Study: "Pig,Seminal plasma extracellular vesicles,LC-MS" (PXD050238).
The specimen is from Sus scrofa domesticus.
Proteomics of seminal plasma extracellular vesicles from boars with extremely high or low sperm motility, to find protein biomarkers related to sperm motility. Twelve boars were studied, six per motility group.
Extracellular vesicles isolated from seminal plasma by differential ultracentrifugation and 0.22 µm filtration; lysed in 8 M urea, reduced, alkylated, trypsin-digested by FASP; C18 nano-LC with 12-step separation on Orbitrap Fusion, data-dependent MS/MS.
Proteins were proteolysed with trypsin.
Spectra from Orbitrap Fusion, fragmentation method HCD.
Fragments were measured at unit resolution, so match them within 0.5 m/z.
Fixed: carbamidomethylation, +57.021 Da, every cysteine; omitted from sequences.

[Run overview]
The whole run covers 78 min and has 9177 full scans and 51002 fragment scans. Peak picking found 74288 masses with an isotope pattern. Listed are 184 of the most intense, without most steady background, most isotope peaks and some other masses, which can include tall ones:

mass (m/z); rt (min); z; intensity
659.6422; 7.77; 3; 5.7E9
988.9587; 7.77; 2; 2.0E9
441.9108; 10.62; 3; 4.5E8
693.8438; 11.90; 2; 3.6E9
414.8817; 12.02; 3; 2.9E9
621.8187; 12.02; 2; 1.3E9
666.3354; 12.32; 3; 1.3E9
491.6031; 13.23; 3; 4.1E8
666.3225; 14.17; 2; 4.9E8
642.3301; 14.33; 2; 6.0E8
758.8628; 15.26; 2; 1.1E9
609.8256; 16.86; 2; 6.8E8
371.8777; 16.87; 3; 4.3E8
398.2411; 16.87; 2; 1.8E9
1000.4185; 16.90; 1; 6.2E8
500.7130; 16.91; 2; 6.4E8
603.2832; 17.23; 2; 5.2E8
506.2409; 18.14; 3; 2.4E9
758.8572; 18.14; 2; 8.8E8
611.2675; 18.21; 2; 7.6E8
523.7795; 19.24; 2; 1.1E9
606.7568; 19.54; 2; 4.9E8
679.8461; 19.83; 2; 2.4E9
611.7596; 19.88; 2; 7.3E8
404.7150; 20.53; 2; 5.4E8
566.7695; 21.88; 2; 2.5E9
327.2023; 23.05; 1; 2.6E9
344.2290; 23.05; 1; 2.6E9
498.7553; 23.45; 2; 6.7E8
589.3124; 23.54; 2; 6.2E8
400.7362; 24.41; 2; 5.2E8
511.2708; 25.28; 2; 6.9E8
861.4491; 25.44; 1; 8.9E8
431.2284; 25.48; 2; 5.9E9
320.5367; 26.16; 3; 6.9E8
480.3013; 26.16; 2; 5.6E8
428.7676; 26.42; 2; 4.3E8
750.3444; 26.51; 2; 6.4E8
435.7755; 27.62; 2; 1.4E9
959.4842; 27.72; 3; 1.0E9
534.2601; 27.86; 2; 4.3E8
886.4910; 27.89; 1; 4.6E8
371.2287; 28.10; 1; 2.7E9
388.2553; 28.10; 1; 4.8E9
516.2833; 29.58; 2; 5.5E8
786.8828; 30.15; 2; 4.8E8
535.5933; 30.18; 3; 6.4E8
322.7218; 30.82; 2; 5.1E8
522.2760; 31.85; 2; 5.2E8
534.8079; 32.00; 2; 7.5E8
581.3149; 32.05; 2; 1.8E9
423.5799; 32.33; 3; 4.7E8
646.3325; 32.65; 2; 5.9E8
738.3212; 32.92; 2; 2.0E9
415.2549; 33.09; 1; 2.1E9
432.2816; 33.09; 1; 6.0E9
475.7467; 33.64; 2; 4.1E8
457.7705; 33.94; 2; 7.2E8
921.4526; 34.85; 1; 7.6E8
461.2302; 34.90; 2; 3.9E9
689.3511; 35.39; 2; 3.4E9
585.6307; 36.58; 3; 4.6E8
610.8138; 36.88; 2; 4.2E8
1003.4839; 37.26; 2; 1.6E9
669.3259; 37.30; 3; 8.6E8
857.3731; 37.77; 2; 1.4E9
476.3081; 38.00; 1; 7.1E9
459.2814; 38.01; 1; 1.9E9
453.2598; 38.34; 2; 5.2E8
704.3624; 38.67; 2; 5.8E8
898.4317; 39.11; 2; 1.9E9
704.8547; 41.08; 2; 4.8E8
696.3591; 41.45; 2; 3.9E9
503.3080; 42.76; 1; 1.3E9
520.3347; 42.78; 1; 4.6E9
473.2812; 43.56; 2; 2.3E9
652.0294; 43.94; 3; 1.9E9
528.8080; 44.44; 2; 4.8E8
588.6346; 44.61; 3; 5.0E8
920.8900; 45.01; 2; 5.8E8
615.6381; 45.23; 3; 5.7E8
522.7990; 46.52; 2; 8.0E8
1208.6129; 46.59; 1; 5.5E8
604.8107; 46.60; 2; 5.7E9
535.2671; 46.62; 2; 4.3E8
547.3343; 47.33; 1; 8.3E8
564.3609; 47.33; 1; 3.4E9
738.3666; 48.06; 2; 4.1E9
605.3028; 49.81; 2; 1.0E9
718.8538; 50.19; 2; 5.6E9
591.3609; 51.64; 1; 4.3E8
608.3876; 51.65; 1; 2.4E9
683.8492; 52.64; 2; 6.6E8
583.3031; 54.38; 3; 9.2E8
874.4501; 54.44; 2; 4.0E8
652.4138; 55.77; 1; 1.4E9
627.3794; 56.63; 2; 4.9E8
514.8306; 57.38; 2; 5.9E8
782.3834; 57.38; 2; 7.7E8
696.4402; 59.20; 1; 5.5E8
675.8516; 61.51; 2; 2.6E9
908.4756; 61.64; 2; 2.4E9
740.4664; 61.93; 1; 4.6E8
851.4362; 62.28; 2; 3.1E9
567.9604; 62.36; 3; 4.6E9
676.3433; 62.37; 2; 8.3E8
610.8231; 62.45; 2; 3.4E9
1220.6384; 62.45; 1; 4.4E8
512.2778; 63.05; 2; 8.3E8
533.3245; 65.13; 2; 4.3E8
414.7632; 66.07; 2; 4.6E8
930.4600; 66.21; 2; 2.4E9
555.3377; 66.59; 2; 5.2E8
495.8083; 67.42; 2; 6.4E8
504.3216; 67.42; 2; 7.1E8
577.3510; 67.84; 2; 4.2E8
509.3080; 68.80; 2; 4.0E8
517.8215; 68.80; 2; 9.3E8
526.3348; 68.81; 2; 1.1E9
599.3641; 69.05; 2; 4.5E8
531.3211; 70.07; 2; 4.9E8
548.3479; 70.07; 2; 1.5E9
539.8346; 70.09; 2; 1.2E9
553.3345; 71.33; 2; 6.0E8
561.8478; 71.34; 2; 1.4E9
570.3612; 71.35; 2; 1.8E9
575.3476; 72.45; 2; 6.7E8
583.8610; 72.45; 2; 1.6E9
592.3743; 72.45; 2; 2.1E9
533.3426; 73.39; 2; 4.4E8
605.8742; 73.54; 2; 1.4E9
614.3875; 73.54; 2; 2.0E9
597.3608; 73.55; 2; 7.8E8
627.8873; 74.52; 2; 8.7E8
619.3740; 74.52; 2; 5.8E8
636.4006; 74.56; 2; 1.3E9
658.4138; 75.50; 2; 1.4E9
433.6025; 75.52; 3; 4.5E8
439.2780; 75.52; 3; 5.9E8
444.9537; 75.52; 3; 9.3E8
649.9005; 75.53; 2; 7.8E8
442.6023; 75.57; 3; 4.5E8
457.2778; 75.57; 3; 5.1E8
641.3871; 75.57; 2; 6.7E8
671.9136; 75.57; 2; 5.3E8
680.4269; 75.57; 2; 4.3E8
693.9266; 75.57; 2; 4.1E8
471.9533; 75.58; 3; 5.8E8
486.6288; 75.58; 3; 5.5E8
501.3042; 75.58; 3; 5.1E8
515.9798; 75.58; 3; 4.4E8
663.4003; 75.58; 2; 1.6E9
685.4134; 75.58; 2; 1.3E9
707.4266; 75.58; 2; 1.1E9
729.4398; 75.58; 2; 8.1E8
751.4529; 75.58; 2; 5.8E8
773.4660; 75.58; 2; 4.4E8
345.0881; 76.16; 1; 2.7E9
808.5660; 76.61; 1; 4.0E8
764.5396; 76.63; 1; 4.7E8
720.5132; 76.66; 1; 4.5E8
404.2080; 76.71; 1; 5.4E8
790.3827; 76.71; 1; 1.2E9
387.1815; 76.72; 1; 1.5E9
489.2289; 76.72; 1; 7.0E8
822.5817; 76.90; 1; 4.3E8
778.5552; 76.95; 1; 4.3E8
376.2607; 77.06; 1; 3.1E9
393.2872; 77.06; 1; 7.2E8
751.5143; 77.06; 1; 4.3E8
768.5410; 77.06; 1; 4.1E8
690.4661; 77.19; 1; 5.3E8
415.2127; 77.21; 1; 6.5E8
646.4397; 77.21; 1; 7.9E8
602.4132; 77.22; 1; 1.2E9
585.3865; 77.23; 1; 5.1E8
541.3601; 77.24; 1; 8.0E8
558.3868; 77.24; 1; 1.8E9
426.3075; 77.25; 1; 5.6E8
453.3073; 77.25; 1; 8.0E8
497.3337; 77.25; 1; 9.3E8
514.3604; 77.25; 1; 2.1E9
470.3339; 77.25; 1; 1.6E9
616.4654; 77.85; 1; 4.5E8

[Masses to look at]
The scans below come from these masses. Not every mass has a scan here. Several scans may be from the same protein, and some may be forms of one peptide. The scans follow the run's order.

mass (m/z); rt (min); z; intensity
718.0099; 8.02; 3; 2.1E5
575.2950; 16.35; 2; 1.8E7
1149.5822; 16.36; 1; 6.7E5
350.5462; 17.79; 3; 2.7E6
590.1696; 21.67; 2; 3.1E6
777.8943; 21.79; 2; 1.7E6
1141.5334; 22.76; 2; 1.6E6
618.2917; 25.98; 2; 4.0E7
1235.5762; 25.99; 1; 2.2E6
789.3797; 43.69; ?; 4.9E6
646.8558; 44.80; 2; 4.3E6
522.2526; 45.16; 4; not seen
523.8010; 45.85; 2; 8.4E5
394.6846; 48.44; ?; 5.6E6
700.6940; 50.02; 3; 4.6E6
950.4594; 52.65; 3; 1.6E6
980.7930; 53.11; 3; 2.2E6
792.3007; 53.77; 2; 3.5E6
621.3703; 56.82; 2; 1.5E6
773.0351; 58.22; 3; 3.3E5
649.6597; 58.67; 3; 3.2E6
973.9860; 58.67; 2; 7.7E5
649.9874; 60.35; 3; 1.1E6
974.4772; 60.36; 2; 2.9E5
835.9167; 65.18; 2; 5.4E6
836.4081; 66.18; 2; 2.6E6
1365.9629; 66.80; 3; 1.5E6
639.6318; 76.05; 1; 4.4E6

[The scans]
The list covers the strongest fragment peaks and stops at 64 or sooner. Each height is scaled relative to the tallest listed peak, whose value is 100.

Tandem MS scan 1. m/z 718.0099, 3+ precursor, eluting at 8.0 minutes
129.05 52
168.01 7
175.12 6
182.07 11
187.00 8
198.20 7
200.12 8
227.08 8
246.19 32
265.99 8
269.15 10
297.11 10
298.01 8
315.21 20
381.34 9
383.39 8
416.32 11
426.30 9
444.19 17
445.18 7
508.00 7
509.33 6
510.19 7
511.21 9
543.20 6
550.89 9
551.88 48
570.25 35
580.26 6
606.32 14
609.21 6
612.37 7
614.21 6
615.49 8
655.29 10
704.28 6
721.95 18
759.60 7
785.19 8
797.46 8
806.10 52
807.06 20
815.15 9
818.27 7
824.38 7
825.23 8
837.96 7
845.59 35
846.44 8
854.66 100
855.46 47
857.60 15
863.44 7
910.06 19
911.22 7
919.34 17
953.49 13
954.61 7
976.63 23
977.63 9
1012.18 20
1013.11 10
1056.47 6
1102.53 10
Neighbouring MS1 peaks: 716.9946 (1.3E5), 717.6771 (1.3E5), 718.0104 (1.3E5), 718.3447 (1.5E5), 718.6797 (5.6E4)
First choice: KADEPPAPQDGGDRPSASEAR as its M+1 isotope, very high
Source protein: TBC1 domain family member 10B (TBC1D10B, A0A4X1TX42)
Identified fragments: 175.12 = y1, 246.19 = y2, 1102.53 = y11, 551.88 = y11(2+), 609.21 = y12(2+), 721.95 = y14(2+), 806.10 = y16(2+), 854.66 = y17(2+), 570.25 = y17(3+), 919.34 = y18(2+), 976.63 = y19(2+), 1012.18 = y20(2+), 200.12 = b2, 315.21 = b3, 444.19 = b4, 511.21 = b15(3+), 845.59 = b17(2+), 953.49 = b19(2+), 910.06 = y18-18(2+), 182.07 = b2-18, 297.11 = b3-18, 426.30 = b4-18

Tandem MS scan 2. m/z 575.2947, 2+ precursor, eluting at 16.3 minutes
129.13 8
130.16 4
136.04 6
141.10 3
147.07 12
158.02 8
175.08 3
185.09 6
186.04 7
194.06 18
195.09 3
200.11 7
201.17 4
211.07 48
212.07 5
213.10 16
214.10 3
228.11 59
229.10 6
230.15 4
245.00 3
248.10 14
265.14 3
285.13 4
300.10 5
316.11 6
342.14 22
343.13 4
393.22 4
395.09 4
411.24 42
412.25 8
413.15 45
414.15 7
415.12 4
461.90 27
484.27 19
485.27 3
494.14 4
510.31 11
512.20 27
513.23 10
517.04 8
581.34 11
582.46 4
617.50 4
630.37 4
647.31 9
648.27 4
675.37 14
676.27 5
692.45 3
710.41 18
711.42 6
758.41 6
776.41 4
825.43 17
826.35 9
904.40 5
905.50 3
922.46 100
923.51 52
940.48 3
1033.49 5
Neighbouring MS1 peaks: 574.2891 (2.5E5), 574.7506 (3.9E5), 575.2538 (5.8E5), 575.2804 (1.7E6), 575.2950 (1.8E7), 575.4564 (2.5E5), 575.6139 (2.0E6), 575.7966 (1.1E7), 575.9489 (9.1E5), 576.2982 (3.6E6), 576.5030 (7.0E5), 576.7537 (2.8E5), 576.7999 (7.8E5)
First choice: VQPDEAVYTK, very high
Source protein: Glucose-6-phosphate 1-dehydrogenase (G6PD, A0A0B8RVW4)
Identified fragments: 147.07 = y1, 248.10 = y2, 411.24 = y3, 510.31 = y4, 581.34 = y5, 710.41 = y6, 825.43 = y7, 413.15 = y7(2+), 922.46 = y8, 461.90 = y8(2+), 228.11 = b2, 129.13 = y1-18, 393.22 = y3-18, 692.45 = y6-18, 904.40 = y8-18, 1033.49 = y9-17, 211.07 = b2-17, 200.11 = a2, 136.04 = immonium Y, 582.46 = y5 M+1, 826.35 = y7 M+1, 923.51 = y8 M+1

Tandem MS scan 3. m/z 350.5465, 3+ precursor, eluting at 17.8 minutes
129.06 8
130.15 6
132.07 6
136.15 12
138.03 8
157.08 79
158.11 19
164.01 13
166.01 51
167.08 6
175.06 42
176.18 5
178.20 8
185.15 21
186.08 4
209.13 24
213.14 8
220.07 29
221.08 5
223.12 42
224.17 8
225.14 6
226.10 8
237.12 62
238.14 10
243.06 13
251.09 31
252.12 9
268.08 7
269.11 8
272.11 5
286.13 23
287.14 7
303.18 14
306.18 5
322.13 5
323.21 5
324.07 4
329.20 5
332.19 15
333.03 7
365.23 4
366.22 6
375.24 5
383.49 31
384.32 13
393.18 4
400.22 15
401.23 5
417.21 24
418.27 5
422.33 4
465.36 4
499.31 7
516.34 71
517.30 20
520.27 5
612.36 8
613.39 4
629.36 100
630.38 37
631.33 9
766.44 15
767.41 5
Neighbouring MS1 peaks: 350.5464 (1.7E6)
First choice: AIVHLVNQR, very high
Source protein: Platelet-activating factor acetylhydrolase IB subunit alpha1 (PAFAH1B3, F1RGI2)
Identified fragments: 175.06 = y1, 303.18 = y2, 417.21 = y3, 209.13 = y3(2+), 516.34 = y4, 629.36 = y5, 766.44 = y6, 383.49 = y6(2+), 185.15 = b2, 286.13 = y2-17, 400.22 = y3-17, 499.31 = y4-17, 612.36 = y5-17, 157.08 = y1-18 or a2, 401.23 = y3-17 M+1, 418.27 = y3 M+1, 517.30 = y4 M+1, 613.39 = y5-17 M+1, 630.38 = y5 M+1, 767.41 = y6 M+1

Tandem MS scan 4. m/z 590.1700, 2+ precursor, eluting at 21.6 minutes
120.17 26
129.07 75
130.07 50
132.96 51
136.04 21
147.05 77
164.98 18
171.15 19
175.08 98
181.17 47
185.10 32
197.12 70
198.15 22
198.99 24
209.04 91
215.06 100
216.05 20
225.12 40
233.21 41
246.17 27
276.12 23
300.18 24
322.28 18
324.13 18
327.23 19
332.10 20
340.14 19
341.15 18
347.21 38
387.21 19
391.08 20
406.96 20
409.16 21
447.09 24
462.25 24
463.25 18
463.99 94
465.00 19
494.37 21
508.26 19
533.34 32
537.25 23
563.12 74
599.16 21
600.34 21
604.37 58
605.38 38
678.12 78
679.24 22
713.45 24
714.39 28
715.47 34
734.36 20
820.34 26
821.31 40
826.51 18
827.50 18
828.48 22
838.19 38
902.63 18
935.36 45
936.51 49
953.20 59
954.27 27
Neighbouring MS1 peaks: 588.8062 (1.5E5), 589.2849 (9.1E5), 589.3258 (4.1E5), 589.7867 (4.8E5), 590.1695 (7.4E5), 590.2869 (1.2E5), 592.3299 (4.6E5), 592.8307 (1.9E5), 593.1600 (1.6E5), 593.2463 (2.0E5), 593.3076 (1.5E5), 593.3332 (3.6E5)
First choice: no confident match

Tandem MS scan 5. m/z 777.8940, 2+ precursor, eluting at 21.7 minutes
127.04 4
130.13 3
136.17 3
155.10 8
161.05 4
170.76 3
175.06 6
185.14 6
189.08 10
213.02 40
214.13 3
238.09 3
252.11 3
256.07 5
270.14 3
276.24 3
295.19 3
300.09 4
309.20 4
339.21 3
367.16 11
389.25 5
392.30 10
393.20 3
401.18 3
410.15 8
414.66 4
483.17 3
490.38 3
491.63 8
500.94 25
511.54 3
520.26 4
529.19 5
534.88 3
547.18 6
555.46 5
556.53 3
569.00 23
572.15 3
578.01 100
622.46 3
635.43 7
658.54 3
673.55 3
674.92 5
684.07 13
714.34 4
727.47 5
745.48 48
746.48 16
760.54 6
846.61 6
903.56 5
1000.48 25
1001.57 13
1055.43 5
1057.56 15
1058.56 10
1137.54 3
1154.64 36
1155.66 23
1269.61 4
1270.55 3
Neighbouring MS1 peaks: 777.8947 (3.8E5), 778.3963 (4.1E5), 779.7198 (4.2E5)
First choice: TSPDPGPGTPTGTLTR, very high
Source protein: TBC1 domain family member 10B (TBC1D10B, A0A4X1TX42)
Identified fragments: 175.06 = y1, 276.24 = y2, 389.25 = y3, 490.38 = y4, 547.18 = y5, 745.48 = y7, 846.61 = y8, 903.56 = y9, 1000.48 = y10, 500.94 = y10(2+), 1057.56 = y11, 1154.64 = y12, 578.01 = y12(2+), 1269.61 = y13, 684.07 = y14(2+), 189.08 = b2, 401.18 = b4, 1137.54 = y12-17, 569.00 = y12-18(2+), 161.05 = a2, 746.48 = y7 M+1, 1001.57 = y10 M+1, 1058.56 = y11 M+1, 1155.66 = y12 M+1, 1270.55 = y13 M+1

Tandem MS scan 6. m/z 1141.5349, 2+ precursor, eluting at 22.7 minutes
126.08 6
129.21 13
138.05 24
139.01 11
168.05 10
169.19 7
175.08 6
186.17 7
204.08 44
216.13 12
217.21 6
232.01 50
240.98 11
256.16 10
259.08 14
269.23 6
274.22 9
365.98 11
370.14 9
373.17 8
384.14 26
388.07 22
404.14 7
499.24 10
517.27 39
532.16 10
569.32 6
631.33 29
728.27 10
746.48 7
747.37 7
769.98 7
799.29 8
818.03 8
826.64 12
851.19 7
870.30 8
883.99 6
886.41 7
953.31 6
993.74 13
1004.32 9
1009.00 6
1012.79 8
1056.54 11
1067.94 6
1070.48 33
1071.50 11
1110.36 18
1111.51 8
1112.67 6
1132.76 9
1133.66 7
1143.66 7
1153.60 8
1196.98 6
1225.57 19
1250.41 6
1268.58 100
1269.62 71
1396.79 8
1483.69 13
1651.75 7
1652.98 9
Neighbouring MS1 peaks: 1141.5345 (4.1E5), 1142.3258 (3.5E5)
First choice: [+42.0106]-SEEENPASKPTPVQDVQGDGR, very high
Source protein: Platelet-activating factor acetylhydrolase IB subunit alpha1 (PAFAH1B3, F1RGI2)
Identified fragments: 175.08 = y1, 232.01 = y2, 404.14 = y4, 532.16 = y5, 631.33 = y6, 746.48 = y7, 1070.48 = y10, 1268.58 = y12, 1396.79 = y13, 1483.69 = y14, 259.08 = b2, 388.07 = b3, 517.27 = b4, 728.27 = b6, 799.29 = b7, 886.41 = b8, 1153.60 = y11-18, 1067.94 = y20-18(2+), 240.98 = b2-18, 370.14 = b3-18, 499.24 = b4-18, 826.64 = y16(2+) or b15(2+), 1132.76 = precursor-18(2+), 1071.50 = y10 M+1, 1269.62 = y12 M+1

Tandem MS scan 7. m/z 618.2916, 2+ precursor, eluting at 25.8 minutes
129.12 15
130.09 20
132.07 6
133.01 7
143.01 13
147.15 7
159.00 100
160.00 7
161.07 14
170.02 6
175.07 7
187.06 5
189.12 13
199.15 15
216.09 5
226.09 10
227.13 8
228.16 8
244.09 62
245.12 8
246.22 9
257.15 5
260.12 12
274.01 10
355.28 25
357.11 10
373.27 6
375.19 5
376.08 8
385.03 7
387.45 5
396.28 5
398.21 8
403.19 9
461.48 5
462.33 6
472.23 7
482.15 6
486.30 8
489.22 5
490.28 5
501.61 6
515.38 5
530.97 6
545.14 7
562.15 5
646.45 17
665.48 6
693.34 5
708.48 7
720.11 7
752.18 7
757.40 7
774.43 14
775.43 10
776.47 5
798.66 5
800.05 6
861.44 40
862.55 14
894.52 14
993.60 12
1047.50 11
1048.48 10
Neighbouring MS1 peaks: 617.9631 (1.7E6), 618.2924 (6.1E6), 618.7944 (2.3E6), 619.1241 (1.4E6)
First choice: STWSQCIEPK, very high
Source protein: Transmembrane 4 L six family member 1 (TM4SF1, A0A8D0NYJ6)
Identified fragments: 147.15 = y1, 244.09 = y2, 373.27 = y3, 486.30 = y4, 646.45 = y5, 774.43 = y6, 861.44 = y7, 1047.50 = y8, 189.12 = b2, 375.19 = b3, 462.33 = b4, 129.12 = y1-18, 130.09 = y1-17, 226.09 = y2-18, 355.28 = y3-18, 757.40 = y6-17, 357.11 = b3-18, 161.07 = a2, 159.00 = immonium W, 862.55 = y7 M+1

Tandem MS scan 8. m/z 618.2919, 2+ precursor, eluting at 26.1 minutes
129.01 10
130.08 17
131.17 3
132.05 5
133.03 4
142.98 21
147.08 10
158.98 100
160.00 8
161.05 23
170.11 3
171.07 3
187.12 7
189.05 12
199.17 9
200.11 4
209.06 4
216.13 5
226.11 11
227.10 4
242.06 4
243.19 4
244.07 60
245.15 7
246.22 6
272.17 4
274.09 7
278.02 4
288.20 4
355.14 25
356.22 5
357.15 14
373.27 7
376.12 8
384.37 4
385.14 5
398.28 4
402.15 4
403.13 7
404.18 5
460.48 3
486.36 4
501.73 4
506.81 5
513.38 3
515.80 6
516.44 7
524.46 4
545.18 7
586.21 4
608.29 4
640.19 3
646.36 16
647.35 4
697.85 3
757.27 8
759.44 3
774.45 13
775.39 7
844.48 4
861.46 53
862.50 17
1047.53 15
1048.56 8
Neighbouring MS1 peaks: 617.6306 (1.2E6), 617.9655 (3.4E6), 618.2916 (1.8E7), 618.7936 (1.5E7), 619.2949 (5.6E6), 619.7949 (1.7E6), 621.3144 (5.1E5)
Same precursor as scan 7 and at about the same time. The peaks in common include scan 7's y1, y2, y3, y4, y5, y6, y7 and y8.
First choice: STWSQCIEPK, very high
Source protein: Transmembrane 4 L six family member 1 (TM4SF1, A0A8D0NYJ6)
Identified fragments: 147.08 = y1, 244.07 = y2, 373.27 = y3, 486.36 = y4, 646.36 = y5, 774.45 = y6, 861.46 = y7, 1047.53 = y8, 189.05 = b2, 130.08 = y1-17, 226.11 = y2-18, 355.14 = y3-18, 844.48 = y7-17, 357.15 = b3-18, 161.05 = a2, 158.98 = immonium W, 647.35 = y5 M+1, 775.39 = y6 M+1, 862.50 = y7 M+1, 1048.56 = y8 M+1

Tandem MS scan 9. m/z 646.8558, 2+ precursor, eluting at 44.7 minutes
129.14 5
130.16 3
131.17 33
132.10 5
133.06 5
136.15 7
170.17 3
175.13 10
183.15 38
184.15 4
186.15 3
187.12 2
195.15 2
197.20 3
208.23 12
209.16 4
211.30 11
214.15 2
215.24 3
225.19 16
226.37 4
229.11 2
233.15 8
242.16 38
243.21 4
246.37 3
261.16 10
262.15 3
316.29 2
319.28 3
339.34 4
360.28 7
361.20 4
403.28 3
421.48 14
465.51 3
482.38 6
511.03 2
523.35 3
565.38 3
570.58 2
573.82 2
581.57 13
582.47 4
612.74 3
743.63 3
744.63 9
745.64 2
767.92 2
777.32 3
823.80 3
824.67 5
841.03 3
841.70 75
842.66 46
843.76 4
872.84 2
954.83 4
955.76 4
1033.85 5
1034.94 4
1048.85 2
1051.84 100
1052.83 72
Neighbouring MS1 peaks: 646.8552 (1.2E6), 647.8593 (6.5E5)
First choice: LQPIPYVYGSR, very high
Source protein: Glucose-6-phosphate 1-dehydrogenase (G6PD, A0A0B8RVW4)
Identified fragments: 175.13 = y1, 319.28 = y3, 482.38 = y4, 581.57 = y5, 744.63 = y6, 841.70 = y7, 421.48 = y7(2+), 954.83 = y8, 1051.84 = y9, 242.16 = b2, 339.34 = b3, 465.51 = y4-17, 824.67 = y7-17, 1033.85 = y9-18, 225.19 = b2-17, 582.47 = y5 M+1, 745.64 = y6 M+1, 842.66 = y7 M+1, 1034.94 = y9-18 M+1, 1052.83 = y9 M+1

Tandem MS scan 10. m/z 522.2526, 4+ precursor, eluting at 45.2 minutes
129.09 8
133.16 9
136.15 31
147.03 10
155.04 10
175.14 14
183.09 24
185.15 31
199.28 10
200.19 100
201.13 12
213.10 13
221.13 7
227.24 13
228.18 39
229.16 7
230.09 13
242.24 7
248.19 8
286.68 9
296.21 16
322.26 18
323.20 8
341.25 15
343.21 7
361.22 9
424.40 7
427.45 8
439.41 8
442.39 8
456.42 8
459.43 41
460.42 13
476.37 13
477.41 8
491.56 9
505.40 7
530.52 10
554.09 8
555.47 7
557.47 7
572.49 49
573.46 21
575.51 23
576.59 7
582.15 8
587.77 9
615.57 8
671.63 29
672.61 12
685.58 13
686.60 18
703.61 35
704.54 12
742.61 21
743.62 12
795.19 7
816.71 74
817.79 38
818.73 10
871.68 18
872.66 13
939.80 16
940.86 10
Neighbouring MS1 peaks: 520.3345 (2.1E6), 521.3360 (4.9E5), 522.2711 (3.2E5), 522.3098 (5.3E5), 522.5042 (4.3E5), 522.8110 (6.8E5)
First choice: DPLTAHECYQEAVLHFR, very high
Source protein: Legumain (LGMN, A0A0B8RSP0)
Identified fragments: 175.14 = y1, 322.26 = y2, 459.43 = y3, 572.49 = y4, 671.63 = y5, 742.61 = y6, 871.68 = y7, 795.19 = y12(2+), 530.52 = y12(3+), 554.09 = y13(3+), 587.77 = y14(3+), 213.10 = b2, 427.45 = b4, 442.39 = y3-17, 555.47 = y4-17, 491.56 = y8-18(2+), 185.15 = a2, 136.15 = immonium Y, 460.42 = y3 M+1, 573.46 = y4 M+1, 672.61 = y5 M+1, 743.62 = y6 M+1

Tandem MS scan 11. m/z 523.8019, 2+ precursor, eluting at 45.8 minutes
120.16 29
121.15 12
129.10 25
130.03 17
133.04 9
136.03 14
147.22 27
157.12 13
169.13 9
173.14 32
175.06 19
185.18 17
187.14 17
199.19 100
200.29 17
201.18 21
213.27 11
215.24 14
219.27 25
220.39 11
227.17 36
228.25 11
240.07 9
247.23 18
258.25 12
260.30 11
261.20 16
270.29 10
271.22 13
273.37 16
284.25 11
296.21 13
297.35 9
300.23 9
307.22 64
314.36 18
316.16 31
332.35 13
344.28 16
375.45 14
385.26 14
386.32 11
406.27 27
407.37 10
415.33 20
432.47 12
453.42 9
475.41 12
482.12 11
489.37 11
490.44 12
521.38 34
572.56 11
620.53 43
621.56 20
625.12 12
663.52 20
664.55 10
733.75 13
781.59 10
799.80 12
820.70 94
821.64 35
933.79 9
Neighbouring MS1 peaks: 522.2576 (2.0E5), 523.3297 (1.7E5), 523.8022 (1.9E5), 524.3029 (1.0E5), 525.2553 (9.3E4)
First choice: LLSIVN[+0.9840]VCK, very high
Source protein: Exocyst complex component 1 (EXOC1, A0A4X1TQ43)
Identified fragments: 147.22 = y1, 307.22 = y2, 406.27 = y3, 521.38 = y4, 261.20 = y4(2+), 620.53 = y5, 820.70 = y7, 933.79 = y8, 227.17 = b2, 314.36 = b3, 296.21 = b3-18, 199.19 = a2, 407.37 = y3 M+1, 621.56 = y5 M+1, 821.64 = y7 M+1

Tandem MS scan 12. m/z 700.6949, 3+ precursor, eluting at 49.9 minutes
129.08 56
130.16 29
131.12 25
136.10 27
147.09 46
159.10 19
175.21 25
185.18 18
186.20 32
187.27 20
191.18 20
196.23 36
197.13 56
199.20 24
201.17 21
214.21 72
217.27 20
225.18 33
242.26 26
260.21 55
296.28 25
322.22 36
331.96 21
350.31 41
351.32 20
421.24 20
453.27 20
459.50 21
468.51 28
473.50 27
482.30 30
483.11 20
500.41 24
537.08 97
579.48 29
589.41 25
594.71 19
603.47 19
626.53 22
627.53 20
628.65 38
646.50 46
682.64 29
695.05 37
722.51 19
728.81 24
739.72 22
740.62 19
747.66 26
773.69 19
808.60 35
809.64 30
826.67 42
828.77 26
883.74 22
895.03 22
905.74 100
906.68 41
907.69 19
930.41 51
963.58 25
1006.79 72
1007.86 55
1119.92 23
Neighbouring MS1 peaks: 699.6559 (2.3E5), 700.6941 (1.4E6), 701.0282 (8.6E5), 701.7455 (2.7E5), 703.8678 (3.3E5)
First choice: QLASEDISHITPTQGFN[+0.9840]IK, high
Source protein: ADP-ribosylation factor-like protein 3 (ARL3, Q52NJ4)
Identified fragments: 147.09 = y1, 260.21 = y2, 579.48 = y5, 808.60 = y7, 905.74 = y8, 1006.79 = y9, 1119.92 = y10, 930.41 = y17(2+), 242.26 = b2, 296.28 = b3-17, 963.58 = b9-18, 589.41 = b11-18(2+), 214.21 = a2, 695.05 = precursor-18(3+), 906.68 = y8 M+1, 1007.86 = y9 M+1

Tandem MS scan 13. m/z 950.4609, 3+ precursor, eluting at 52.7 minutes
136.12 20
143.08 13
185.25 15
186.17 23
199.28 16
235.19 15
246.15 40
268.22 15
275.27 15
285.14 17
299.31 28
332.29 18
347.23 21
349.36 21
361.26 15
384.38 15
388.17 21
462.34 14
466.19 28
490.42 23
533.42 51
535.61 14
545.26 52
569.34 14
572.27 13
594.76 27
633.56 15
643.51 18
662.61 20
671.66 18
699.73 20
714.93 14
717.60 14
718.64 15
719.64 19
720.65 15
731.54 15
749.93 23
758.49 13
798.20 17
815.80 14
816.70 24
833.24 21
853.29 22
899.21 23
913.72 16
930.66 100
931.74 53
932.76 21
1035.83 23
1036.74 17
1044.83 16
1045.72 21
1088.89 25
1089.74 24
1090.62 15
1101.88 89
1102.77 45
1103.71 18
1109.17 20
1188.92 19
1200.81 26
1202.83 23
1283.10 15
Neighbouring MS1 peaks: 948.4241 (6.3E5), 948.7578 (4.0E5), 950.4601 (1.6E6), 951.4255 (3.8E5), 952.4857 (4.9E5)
First choice: CISEVQASNVVLGQYVGNPNGEGEATR as its M+1 isotope, high
Source protein: Glucose-6-phosphate 1-dehydrogenase (G6PD, A0A0B8RVW4)
Identified fragments: 347.23 = y3, 533.42 = y5, 662.61 = y6, 719.64 = y7, 930.66 = y9, 466.19 = y9(2+), 1044.83 = y10, 1101.88 = y11, 1200.81 = y12, 361.26 = b3, 490.42 = b4, 717.60 = b6, 1088.89 = b10, 136.12 = immonium Y, 931.74 = y9 M+1, 1102.77 = y11 M+1

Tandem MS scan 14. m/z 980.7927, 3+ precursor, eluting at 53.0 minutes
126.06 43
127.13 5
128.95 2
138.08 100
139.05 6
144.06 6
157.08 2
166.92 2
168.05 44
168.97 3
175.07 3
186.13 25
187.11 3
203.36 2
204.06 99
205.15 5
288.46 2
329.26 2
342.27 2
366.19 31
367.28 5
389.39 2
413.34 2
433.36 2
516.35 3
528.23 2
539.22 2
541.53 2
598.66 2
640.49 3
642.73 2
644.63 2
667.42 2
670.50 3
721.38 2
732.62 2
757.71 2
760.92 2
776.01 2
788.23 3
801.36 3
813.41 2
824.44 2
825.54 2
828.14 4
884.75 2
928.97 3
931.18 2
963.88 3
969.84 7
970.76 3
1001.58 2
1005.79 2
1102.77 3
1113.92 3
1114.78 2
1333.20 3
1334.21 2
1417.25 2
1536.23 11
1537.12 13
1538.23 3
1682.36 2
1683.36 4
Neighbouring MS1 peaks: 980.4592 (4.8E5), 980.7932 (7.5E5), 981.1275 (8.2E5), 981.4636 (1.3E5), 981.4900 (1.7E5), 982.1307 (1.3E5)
First choice: unidentified

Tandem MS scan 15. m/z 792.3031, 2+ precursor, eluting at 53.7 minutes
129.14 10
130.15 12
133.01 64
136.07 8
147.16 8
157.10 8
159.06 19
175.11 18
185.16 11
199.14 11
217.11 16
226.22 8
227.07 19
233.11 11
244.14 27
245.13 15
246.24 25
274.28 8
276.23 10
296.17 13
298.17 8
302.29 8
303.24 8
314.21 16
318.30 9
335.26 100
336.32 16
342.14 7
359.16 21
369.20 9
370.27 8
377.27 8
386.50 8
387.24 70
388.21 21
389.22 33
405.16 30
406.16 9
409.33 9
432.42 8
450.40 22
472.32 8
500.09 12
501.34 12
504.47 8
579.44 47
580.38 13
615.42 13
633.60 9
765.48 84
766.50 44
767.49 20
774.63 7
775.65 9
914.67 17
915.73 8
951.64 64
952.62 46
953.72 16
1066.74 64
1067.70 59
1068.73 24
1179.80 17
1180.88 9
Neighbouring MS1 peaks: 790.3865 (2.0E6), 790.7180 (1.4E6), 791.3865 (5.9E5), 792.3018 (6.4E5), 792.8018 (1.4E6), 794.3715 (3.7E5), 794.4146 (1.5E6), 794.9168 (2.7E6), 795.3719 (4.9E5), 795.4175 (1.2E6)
First choice: EDCLDWWEDCR, very high
Source protein: Folate receptor beta (A0A4X1V0D5)
Identified fragments: 175.11 = y1, 335.26 = y2, 450.40 = y3, 579.44 = y4, 765.48 = y5, 951.64 = y6, 1066.74 = y7, 1179.80 = y8, 405.16 = b3, 633.60 = b5, 318.30 = y2-17, 432.42 = y3-18, 227.07 = b2-18, 387.24 = b3-18, 615.42 = b5-18, 217.11 = a2, 377.27 = a3, 159.06 = immonium W, 388.21 = b3-18 M+1, 406.16 = b3 M+1, 580.38 = y4 M+1, 766.50 = y5 M+1, 952.62 = y6 M+1, 1180.88 = y8 M+1

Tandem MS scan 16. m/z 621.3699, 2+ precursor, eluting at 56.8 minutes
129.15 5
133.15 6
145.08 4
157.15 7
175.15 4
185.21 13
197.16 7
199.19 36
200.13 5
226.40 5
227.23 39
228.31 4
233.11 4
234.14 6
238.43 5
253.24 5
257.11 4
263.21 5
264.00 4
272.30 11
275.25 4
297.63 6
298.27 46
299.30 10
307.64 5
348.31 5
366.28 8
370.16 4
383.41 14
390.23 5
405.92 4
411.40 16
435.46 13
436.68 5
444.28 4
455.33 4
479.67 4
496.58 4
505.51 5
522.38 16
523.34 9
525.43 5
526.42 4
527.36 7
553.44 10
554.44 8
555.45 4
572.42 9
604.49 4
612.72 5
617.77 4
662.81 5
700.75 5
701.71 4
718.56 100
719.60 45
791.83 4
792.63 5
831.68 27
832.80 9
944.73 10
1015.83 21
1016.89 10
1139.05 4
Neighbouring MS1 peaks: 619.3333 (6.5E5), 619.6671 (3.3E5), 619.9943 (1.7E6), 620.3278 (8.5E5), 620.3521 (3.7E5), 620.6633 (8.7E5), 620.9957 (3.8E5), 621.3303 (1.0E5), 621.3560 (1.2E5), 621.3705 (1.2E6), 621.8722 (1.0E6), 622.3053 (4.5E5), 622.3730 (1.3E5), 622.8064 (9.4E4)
First choice: LLALLPVSCQK, very high
Source protein: Sodium-dependent multivitamin transporter (A0A4X1TSK7)
Identified fragments: 275.25 = y2, 435.46 = y3, 522.38 = y4, 718.56 = y6, 831.68 = y7, 944.73 = y8, 1015.83 = y9, 227.23 = b2, 298.27 = b3, 411.40 = b4, 505.51 = y4-17, 199.19 = a2, 383.41 = a4, 496.58 = a5, 612.72 = precursor-18(2+), 719.60 = y6 M+1, 832.80 = y7 M+1, 1016.89 = y9 M+1

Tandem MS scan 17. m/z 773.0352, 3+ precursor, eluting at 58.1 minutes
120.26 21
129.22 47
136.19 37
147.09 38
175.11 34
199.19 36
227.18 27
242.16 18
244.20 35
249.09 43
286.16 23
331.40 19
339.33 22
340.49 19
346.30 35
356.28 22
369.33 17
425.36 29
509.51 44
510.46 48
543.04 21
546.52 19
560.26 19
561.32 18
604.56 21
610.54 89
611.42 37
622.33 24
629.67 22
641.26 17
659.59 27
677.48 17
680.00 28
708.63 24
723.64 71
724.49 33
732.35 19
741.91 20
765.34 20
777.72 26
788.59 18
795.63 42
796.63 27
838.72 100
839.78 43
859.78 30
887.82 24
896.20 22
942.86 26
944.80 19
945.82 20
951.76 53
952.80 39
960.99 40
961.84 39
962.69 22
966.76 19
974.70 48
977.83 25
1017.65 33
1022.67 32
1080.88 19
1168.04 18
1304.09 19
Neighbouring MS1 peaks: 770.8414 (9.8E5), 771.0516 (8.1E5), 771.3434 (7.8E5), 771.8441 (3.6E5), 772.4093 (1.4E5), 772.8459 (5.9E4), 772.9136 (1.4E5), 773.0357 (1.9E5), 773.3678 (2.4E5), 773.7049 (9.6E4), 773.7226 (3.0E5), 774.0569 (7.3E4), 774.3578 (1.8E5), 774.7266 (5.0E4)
First choice: KPGMFFSPEESELDLTYGNR, very high
Source protein: Glucose-6-phosphate 1-dehydrogenase (G6PD, A0A0B8RVW4)
Identified fragments: 346.30 = y3, 509.51 = y4, 610.54 = y5, 723.64 = y6, 838.72 = y7, 951.76 = y8, 1080.88 = y9, 708.63 = b6, 795.63 = b7, 896.20 = b16-18(2+), 977.83 = b17-18(2+), 120.26 = immonium F, 136.19 = immonium Y, 611.42 = y5 M+1, 724.49 = y6 M+1, 796.63 = b7 M+1, 839.78 = y7 M+1

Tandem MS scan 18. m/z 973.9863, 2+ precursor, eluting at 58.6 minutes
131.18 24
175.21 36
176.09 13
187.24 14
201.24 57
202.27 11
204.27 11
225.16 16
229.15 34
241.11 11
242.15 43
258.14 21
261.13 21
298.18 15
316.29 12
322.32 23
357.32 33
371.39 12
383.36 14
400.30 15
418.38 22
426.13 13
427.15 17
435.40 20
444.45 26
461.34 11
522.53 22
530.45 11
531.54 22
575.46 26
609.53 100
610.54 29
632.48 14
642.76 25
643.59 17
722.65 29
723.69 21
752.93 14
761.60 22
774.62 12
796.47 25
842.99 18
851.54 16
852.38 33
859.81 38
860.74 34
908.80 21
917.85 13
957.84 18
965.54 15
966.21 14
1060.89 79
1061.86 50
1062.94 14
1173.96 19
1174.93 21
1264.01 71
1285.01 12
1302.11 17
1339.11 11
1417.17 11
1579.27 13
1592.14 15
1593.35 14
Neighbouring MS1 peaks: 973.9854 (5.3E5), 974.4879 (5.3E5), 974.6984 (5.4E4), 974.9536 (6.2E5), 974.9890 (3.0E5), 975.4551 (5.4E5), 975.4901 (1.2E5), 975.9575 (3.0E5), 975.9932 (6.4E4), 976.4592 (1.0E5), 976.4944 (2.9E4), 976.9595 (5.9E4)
First choice: DLQSSDQLSNHISSLFR, very high
Source protein: Glucose-6-phosphate 1-dehydrogenase (G6PD, A0A0B8RVW4)
Identified fragments: 175.21 = y1, 322.32 = y2, 435.40 = y3, 522.53 = y4, 609.53 = y5, 722.65 = y6, 859.81 = y7, 1060.89 = y9, 1173.96 = y10, 1302.11 = y11, 1417.17 = y12, 229.15 = b2, 357.32 = b3, 444.45 = b4, 531.54 = b5, 774.62 = b7, 418.38 = y3-17, 201.24 = a2, 610.54 = y5 M+1, 1061.86 = y9 M+1

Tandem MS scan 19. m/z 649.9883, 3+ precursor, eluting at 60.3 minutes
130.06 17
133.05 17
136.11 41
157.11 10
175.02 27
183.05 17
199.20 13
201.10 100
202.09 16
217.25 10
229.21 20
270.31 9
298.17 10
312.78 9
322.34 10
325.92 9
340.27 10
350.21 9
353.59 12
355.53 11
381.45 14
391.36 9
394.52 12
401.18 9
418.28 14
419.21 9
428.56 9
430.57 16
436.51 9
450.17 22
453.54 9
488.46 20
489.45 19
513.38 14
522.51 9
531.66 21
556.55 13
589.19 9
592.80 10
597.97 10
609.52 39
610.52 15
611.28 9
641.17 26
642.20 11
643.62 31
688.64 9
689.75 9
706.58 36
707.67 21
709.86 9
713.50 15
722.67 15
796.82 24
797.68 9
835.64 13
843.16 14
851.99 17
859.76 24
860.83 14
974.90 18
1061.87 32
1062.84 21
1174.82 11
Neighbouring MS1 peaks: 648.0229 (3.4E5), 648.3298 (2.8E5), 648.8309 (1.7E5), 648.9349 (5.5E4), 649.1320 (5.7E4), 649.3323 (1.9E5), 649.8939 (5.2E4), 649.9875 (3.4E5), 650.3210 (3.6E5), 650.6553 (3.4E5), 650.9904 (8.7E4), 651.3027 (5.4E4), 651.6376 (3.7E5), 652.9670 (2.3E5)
Relative to scan 18, the neutral mass is about 0.99 Da heavier. Recurring here: that scan's b2, y2, y4, y5, y6 and y7.
First choice: DLQSSDQLSN[+0.9840]HISSLFR, high
Source protein: Glucose-6-phosphate 1-dehydrogenase (G6PD, A0A0B8RVW4)
Identified fragments: 322.34 = y2, 522.51 = y4, 609.52 = y5, 722.67 = y6, 859.76 = y7, 430.57 = y7(2+), 1061.87 = y9, 1174.82 = y10, 796.82 = y14(2+), 229.21 = b2, 201.10 = a2, 974.90 = y8 or b9, 610.52 = y5 M+1, 1062.84 = y9 M+1

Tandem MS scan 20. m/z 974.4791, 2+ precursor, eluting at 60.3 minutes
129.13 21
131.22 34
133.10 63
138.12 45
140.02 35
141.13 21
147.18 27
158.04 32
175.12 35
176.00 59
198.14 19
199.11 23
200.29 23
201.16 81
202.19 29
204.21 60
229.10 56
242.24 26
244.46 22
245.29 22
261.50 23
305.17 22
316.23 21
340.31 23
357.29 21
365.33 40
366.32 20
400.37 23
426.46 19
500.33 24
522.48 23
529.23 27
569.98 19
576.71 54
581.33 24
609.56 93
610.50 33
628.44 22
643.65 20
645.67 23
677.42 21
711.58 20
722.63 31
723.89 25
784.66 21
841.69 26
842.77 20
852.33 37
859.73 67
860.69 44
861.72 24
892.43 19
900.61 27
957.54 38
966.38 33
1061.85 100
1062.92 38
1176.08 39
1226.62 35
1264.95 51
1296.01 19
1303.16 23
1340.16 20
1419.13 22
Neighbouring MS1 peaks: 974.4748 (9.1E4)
The same neutral mass as scan 19, in a different charge state and at about the same time. The peaks in common include scan 19's b2, y4, y5, y6, y7 and y9.
First choice: DLQSSDQLSN[+0.9840]HISSLFR, high
Source protein: Glucose-6-phosphate 1-dehydrogenase (G6PD, A0A0B8RVW4)
Identified fragments: 175.12 = y1, 522.48 = y4, 609.56 = y5, 722.63 = y6, 859.73 = y7, 1061.85 = y9, 229.10 = b2, 357.29 = b3, 1226.62 = b11, 841.69 = y7-18, 340.31 = b3-17, 426.46 = b4-18, 628.44 = b6-18, 201.16 = a2, 610.50 = y5 M+1, 860.69 = y7 M+1, 1062.92 = y9 M+1

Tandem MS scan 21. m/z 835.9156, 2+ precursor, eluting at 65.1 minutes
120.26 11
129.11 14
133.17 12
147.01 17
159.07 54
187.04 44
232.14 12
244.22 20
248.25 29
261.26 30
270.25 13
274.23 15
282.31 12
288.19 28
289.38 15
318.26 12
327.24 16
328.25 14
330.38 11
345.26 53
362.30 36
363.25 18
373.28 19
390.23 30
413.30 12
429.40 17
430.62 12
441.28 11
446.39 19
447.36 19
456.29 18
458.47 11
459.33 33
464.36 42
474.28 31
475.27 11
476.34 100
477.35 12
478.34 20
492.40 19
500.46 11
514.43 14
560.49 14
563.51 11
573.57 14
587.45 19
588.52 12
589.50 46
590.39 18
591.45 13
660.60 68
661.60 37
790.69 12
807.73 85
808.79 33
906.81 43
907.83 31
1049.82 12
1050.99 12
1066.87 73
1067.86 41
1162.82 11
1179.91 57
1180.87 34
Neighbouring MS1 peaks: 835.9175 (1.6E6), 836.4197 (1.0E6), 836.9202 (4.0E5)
First choice: TGEGFLCVFAINNTK, very high
Source protein: a variant or close relative of GTPase NRas (NRAS, Q2MJK3)
Identified fragments: 147.01 = y1, 248.25 = y2, 362.30 = y3, 476.34 = y4, 589.50 = y5, 660.60 = y6, 807.73 = y7, 906.81 = y8, 1066.87 = y9, 1179.91 = y10, 159.07 = b2, 288.19 = b3, 345.26 = b4, 492.40 = b5, 129.11 = y1-18, 1162.82 = y10-17, 270.25 = b3-18, 327.24 = b4-18, 474.28 = b5-18, 587.45 = b6-18, 464.36 = a5, 120.26 = immonium F, 475.27 = b5-18 M+1, 477.35 = y4 M+1, 590.39 = y5 M+1, 661.60 = y6 M+1, 808.79 = y7 M+1, 907.83 = y8 M+1, 1067.86 = y9 M+1, 1180.87 = y10 M+1

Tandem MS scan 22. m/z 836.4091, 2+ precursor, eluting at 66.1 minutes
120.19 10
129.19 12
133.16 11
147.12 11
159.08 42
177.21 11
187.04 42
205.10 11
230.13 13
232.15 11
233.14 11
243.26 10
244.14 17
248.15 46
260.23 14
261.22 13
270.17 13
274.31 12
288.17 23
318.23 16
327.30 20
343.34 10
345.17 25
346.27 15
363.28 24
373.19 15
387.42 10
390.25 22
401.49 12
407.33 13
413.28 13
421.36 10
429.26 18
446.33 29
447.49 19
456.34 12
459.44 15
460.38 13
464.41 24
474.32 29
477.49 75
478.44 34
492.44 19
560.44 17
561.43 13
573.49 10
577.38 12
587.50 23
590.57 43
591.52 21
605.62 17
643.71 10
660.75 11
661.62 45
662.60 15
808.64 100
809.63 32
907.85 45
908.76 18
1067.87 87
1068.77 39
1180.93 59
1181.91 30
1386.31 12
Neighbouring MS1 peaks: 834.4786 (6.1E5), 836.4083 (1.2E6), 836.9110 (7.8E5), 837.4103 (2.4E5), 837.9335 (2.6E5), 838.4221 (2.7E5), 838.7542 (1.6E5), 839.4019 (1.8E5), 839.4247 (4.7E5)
Compared with scan 21, this peptide measures about 0.99 Da heavier. The peaks in common include that scan's b2, b3, b4, b5, y1 and y2.
First choice: TGEGFLCVFAINN[+0.9840]TK, very high
Source protein: a variant or close relative of GTPase NRas (NRAS, Q2MJK3)
Identified fragments: 147.12 = y1, 248.15 = y2, 363.28 = y3, 477.49 = y4, 590.57 = y5, 661.62 = y6, 808.64 = y7, 907.85 = y8, 1067.87 = y9, 1180.93 = y10, 159.08 = b2, 288.17 = b3, 345.17 = b4, 492.44 = b5, 605.62 = b6, 129.19 = y1-18, 459.44 = y4-18, 573.49 = y5-17, 327.30 = b4-18, 474.32 = b5-18, 587.50 = b6-18, 260.23 = a3, 464.41 = a5, 577.38 = a6, 120.19 = immonium F, 591.52 = y5 M+1, 662.60 = y6 M+1, 809.63 = y7 M+1, 908.76 = y8 M+1, 1068.77 = y9 M+1, 1181.91 = y10 M+1

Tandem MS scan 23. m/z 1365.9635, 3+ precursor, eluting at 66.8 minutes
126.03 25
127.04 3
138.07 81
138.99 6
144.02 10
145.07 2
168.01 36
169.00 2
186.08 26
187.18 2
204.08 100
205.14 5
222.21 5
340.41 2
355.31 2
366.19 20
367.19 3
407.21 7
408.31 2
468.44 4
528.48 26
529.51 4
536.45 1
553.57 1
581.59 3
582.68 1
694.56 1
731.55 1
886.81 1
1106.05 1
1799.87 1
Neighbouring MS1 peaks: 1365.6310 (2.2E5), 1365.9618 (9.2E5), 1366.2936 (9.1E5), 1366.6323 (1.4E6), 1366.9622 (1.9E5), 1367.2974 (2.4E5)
First choice: YGQGGN[+0.9840]CSEGRM[+15.9949]VFSYHN[+0.9840]SFLIADRNEAWILETAGK, very low or YGQ[+0.9840]GGNCSEGRM[+15.9949]VFSYHN[+0.9840]SFLIADRNEAWILETAGK, very low or YGQ[+0.9840]GGN[+0.9840]CSEGRM[+15.9949]VFSYHNSFLIADRNEAWILETAGK, very low
Source protein: Secernin-3 isoform X1 (A0A480TM46), if the peptide is right
Identified fragments (first sequence): 204.08 = y2, 138.07 = y3(2+), 366.19 = y7(2+), 1799.87 = y16, 186.08 = y2-18

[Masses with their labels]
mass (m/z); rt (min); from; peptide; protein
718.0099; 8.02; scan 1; KADEPPAPQDGGDRPSASEAR as its M+1 isotope; TBC1D10B
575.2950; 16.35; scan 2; VQPDEAVYTK; G6PD
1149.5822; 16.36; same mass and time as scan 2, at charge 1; VQPDEAVYTK; G6PD
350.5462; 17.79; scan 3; AIVHLVNQR; PAFAH1B3
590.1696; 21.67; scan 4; unlabelled; -
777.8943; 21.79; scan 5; TSPDPGPGTPTGTLTR; TBC1D10B
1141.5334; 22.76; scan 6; [+42.0106]-SEEENPASKPTPVQDVQGDGR; PAFAH1B3
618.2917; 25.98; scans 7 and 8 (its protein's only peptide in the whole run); STWSQCIEPK; TM4SF1 (rests on one peptide)
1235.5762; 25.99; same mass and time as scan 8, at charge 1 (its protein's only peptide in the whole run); STWSQCIEPK; TM4SF1 (rests on one peptide)
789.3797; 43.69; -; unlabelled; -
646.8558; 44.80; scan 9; LQPIPYVYGSR; G6PD
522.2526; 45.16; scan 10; DPLTAHECYQEAVLHFR; LGMN
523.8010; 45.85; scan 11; LLSIVN[+0.9840]VCK; EXOC1
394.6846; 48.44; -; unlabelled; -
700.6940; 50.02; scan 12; QLASEDISHITPTQGFN[+0.9840]IK; ARL3
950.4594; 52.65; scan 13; CISEVQASNVVLGQYVGNPNGEGEATR as its M+1 isotope; G6PD
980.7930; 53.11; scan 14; unlabelled; -
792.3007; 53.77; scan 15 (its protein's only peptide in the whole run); EDCLDWWEDCR; Folate receptor beta (A0A4X1V0D5) (rests on one peptide)
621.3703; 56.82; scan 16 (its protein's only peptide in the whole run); LLALLPVSCQK; Sodium-dependent multivitamin transporter (A0A4X1TSK7) (rests on one peptide)
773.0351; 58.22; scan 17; KPGMFFSPEESELDLTYGNR; G6PD
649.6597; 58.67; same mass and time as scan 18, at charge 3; DLQSSDQLSNHISSLFR; G6PD
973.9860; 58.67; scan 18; DLQSSDQLSNHISSLFR; G6PD
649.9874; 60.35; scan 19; DLQSSDQLSN[+0.9840]HISSLFR; G6PD
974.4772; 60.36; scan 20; DLQSSDQLSN[+0.9840]HISSLFR; G6PD
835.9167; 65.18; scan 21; TGEGFLCVFAINNTK; a variant or close relative of NRAS
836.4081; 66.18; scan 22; TGEGFLCVFAINN[+0.9840]TK; a variant or close relative of NRAS
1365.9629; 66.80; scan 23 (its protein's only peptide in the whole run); YGQGGN[+0.9840]CSEGRM[+15.9949]VFSYHN[+0.9840]SFLIADRNEAWILETAGK (only a guess); Secernin-3 isoform X1 (A0A480TM46), if the peptide is right (rests on one peptide)
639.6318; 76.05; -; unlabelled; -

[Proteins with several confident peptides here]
- Scans 1 and 5: 2 peptides of TBC1 domain family member 10B (TBC1D10B, A0A4X1TX42). These scans cover residues 141-156 and 788-808 of its 813 residues.
- Scans 2, 9, 13, 17, 18, 19 and 20: 5 peptides of Glucose-6-phosphate 1-dehydrogenase (G6PD, A0A0B8RVW4). These scans cover residues 176-192, 294-320, 394-403, 408-427 and 477-487 of its 515 residues.
- Scans 3 and 6: 2 peptides of Platelet-activating factor acetylhydrolase IB subunit alpha1 (PAFAH1B3, F1RGI2). These scans cover residues 38-58 and 155-163 of its 268 residues.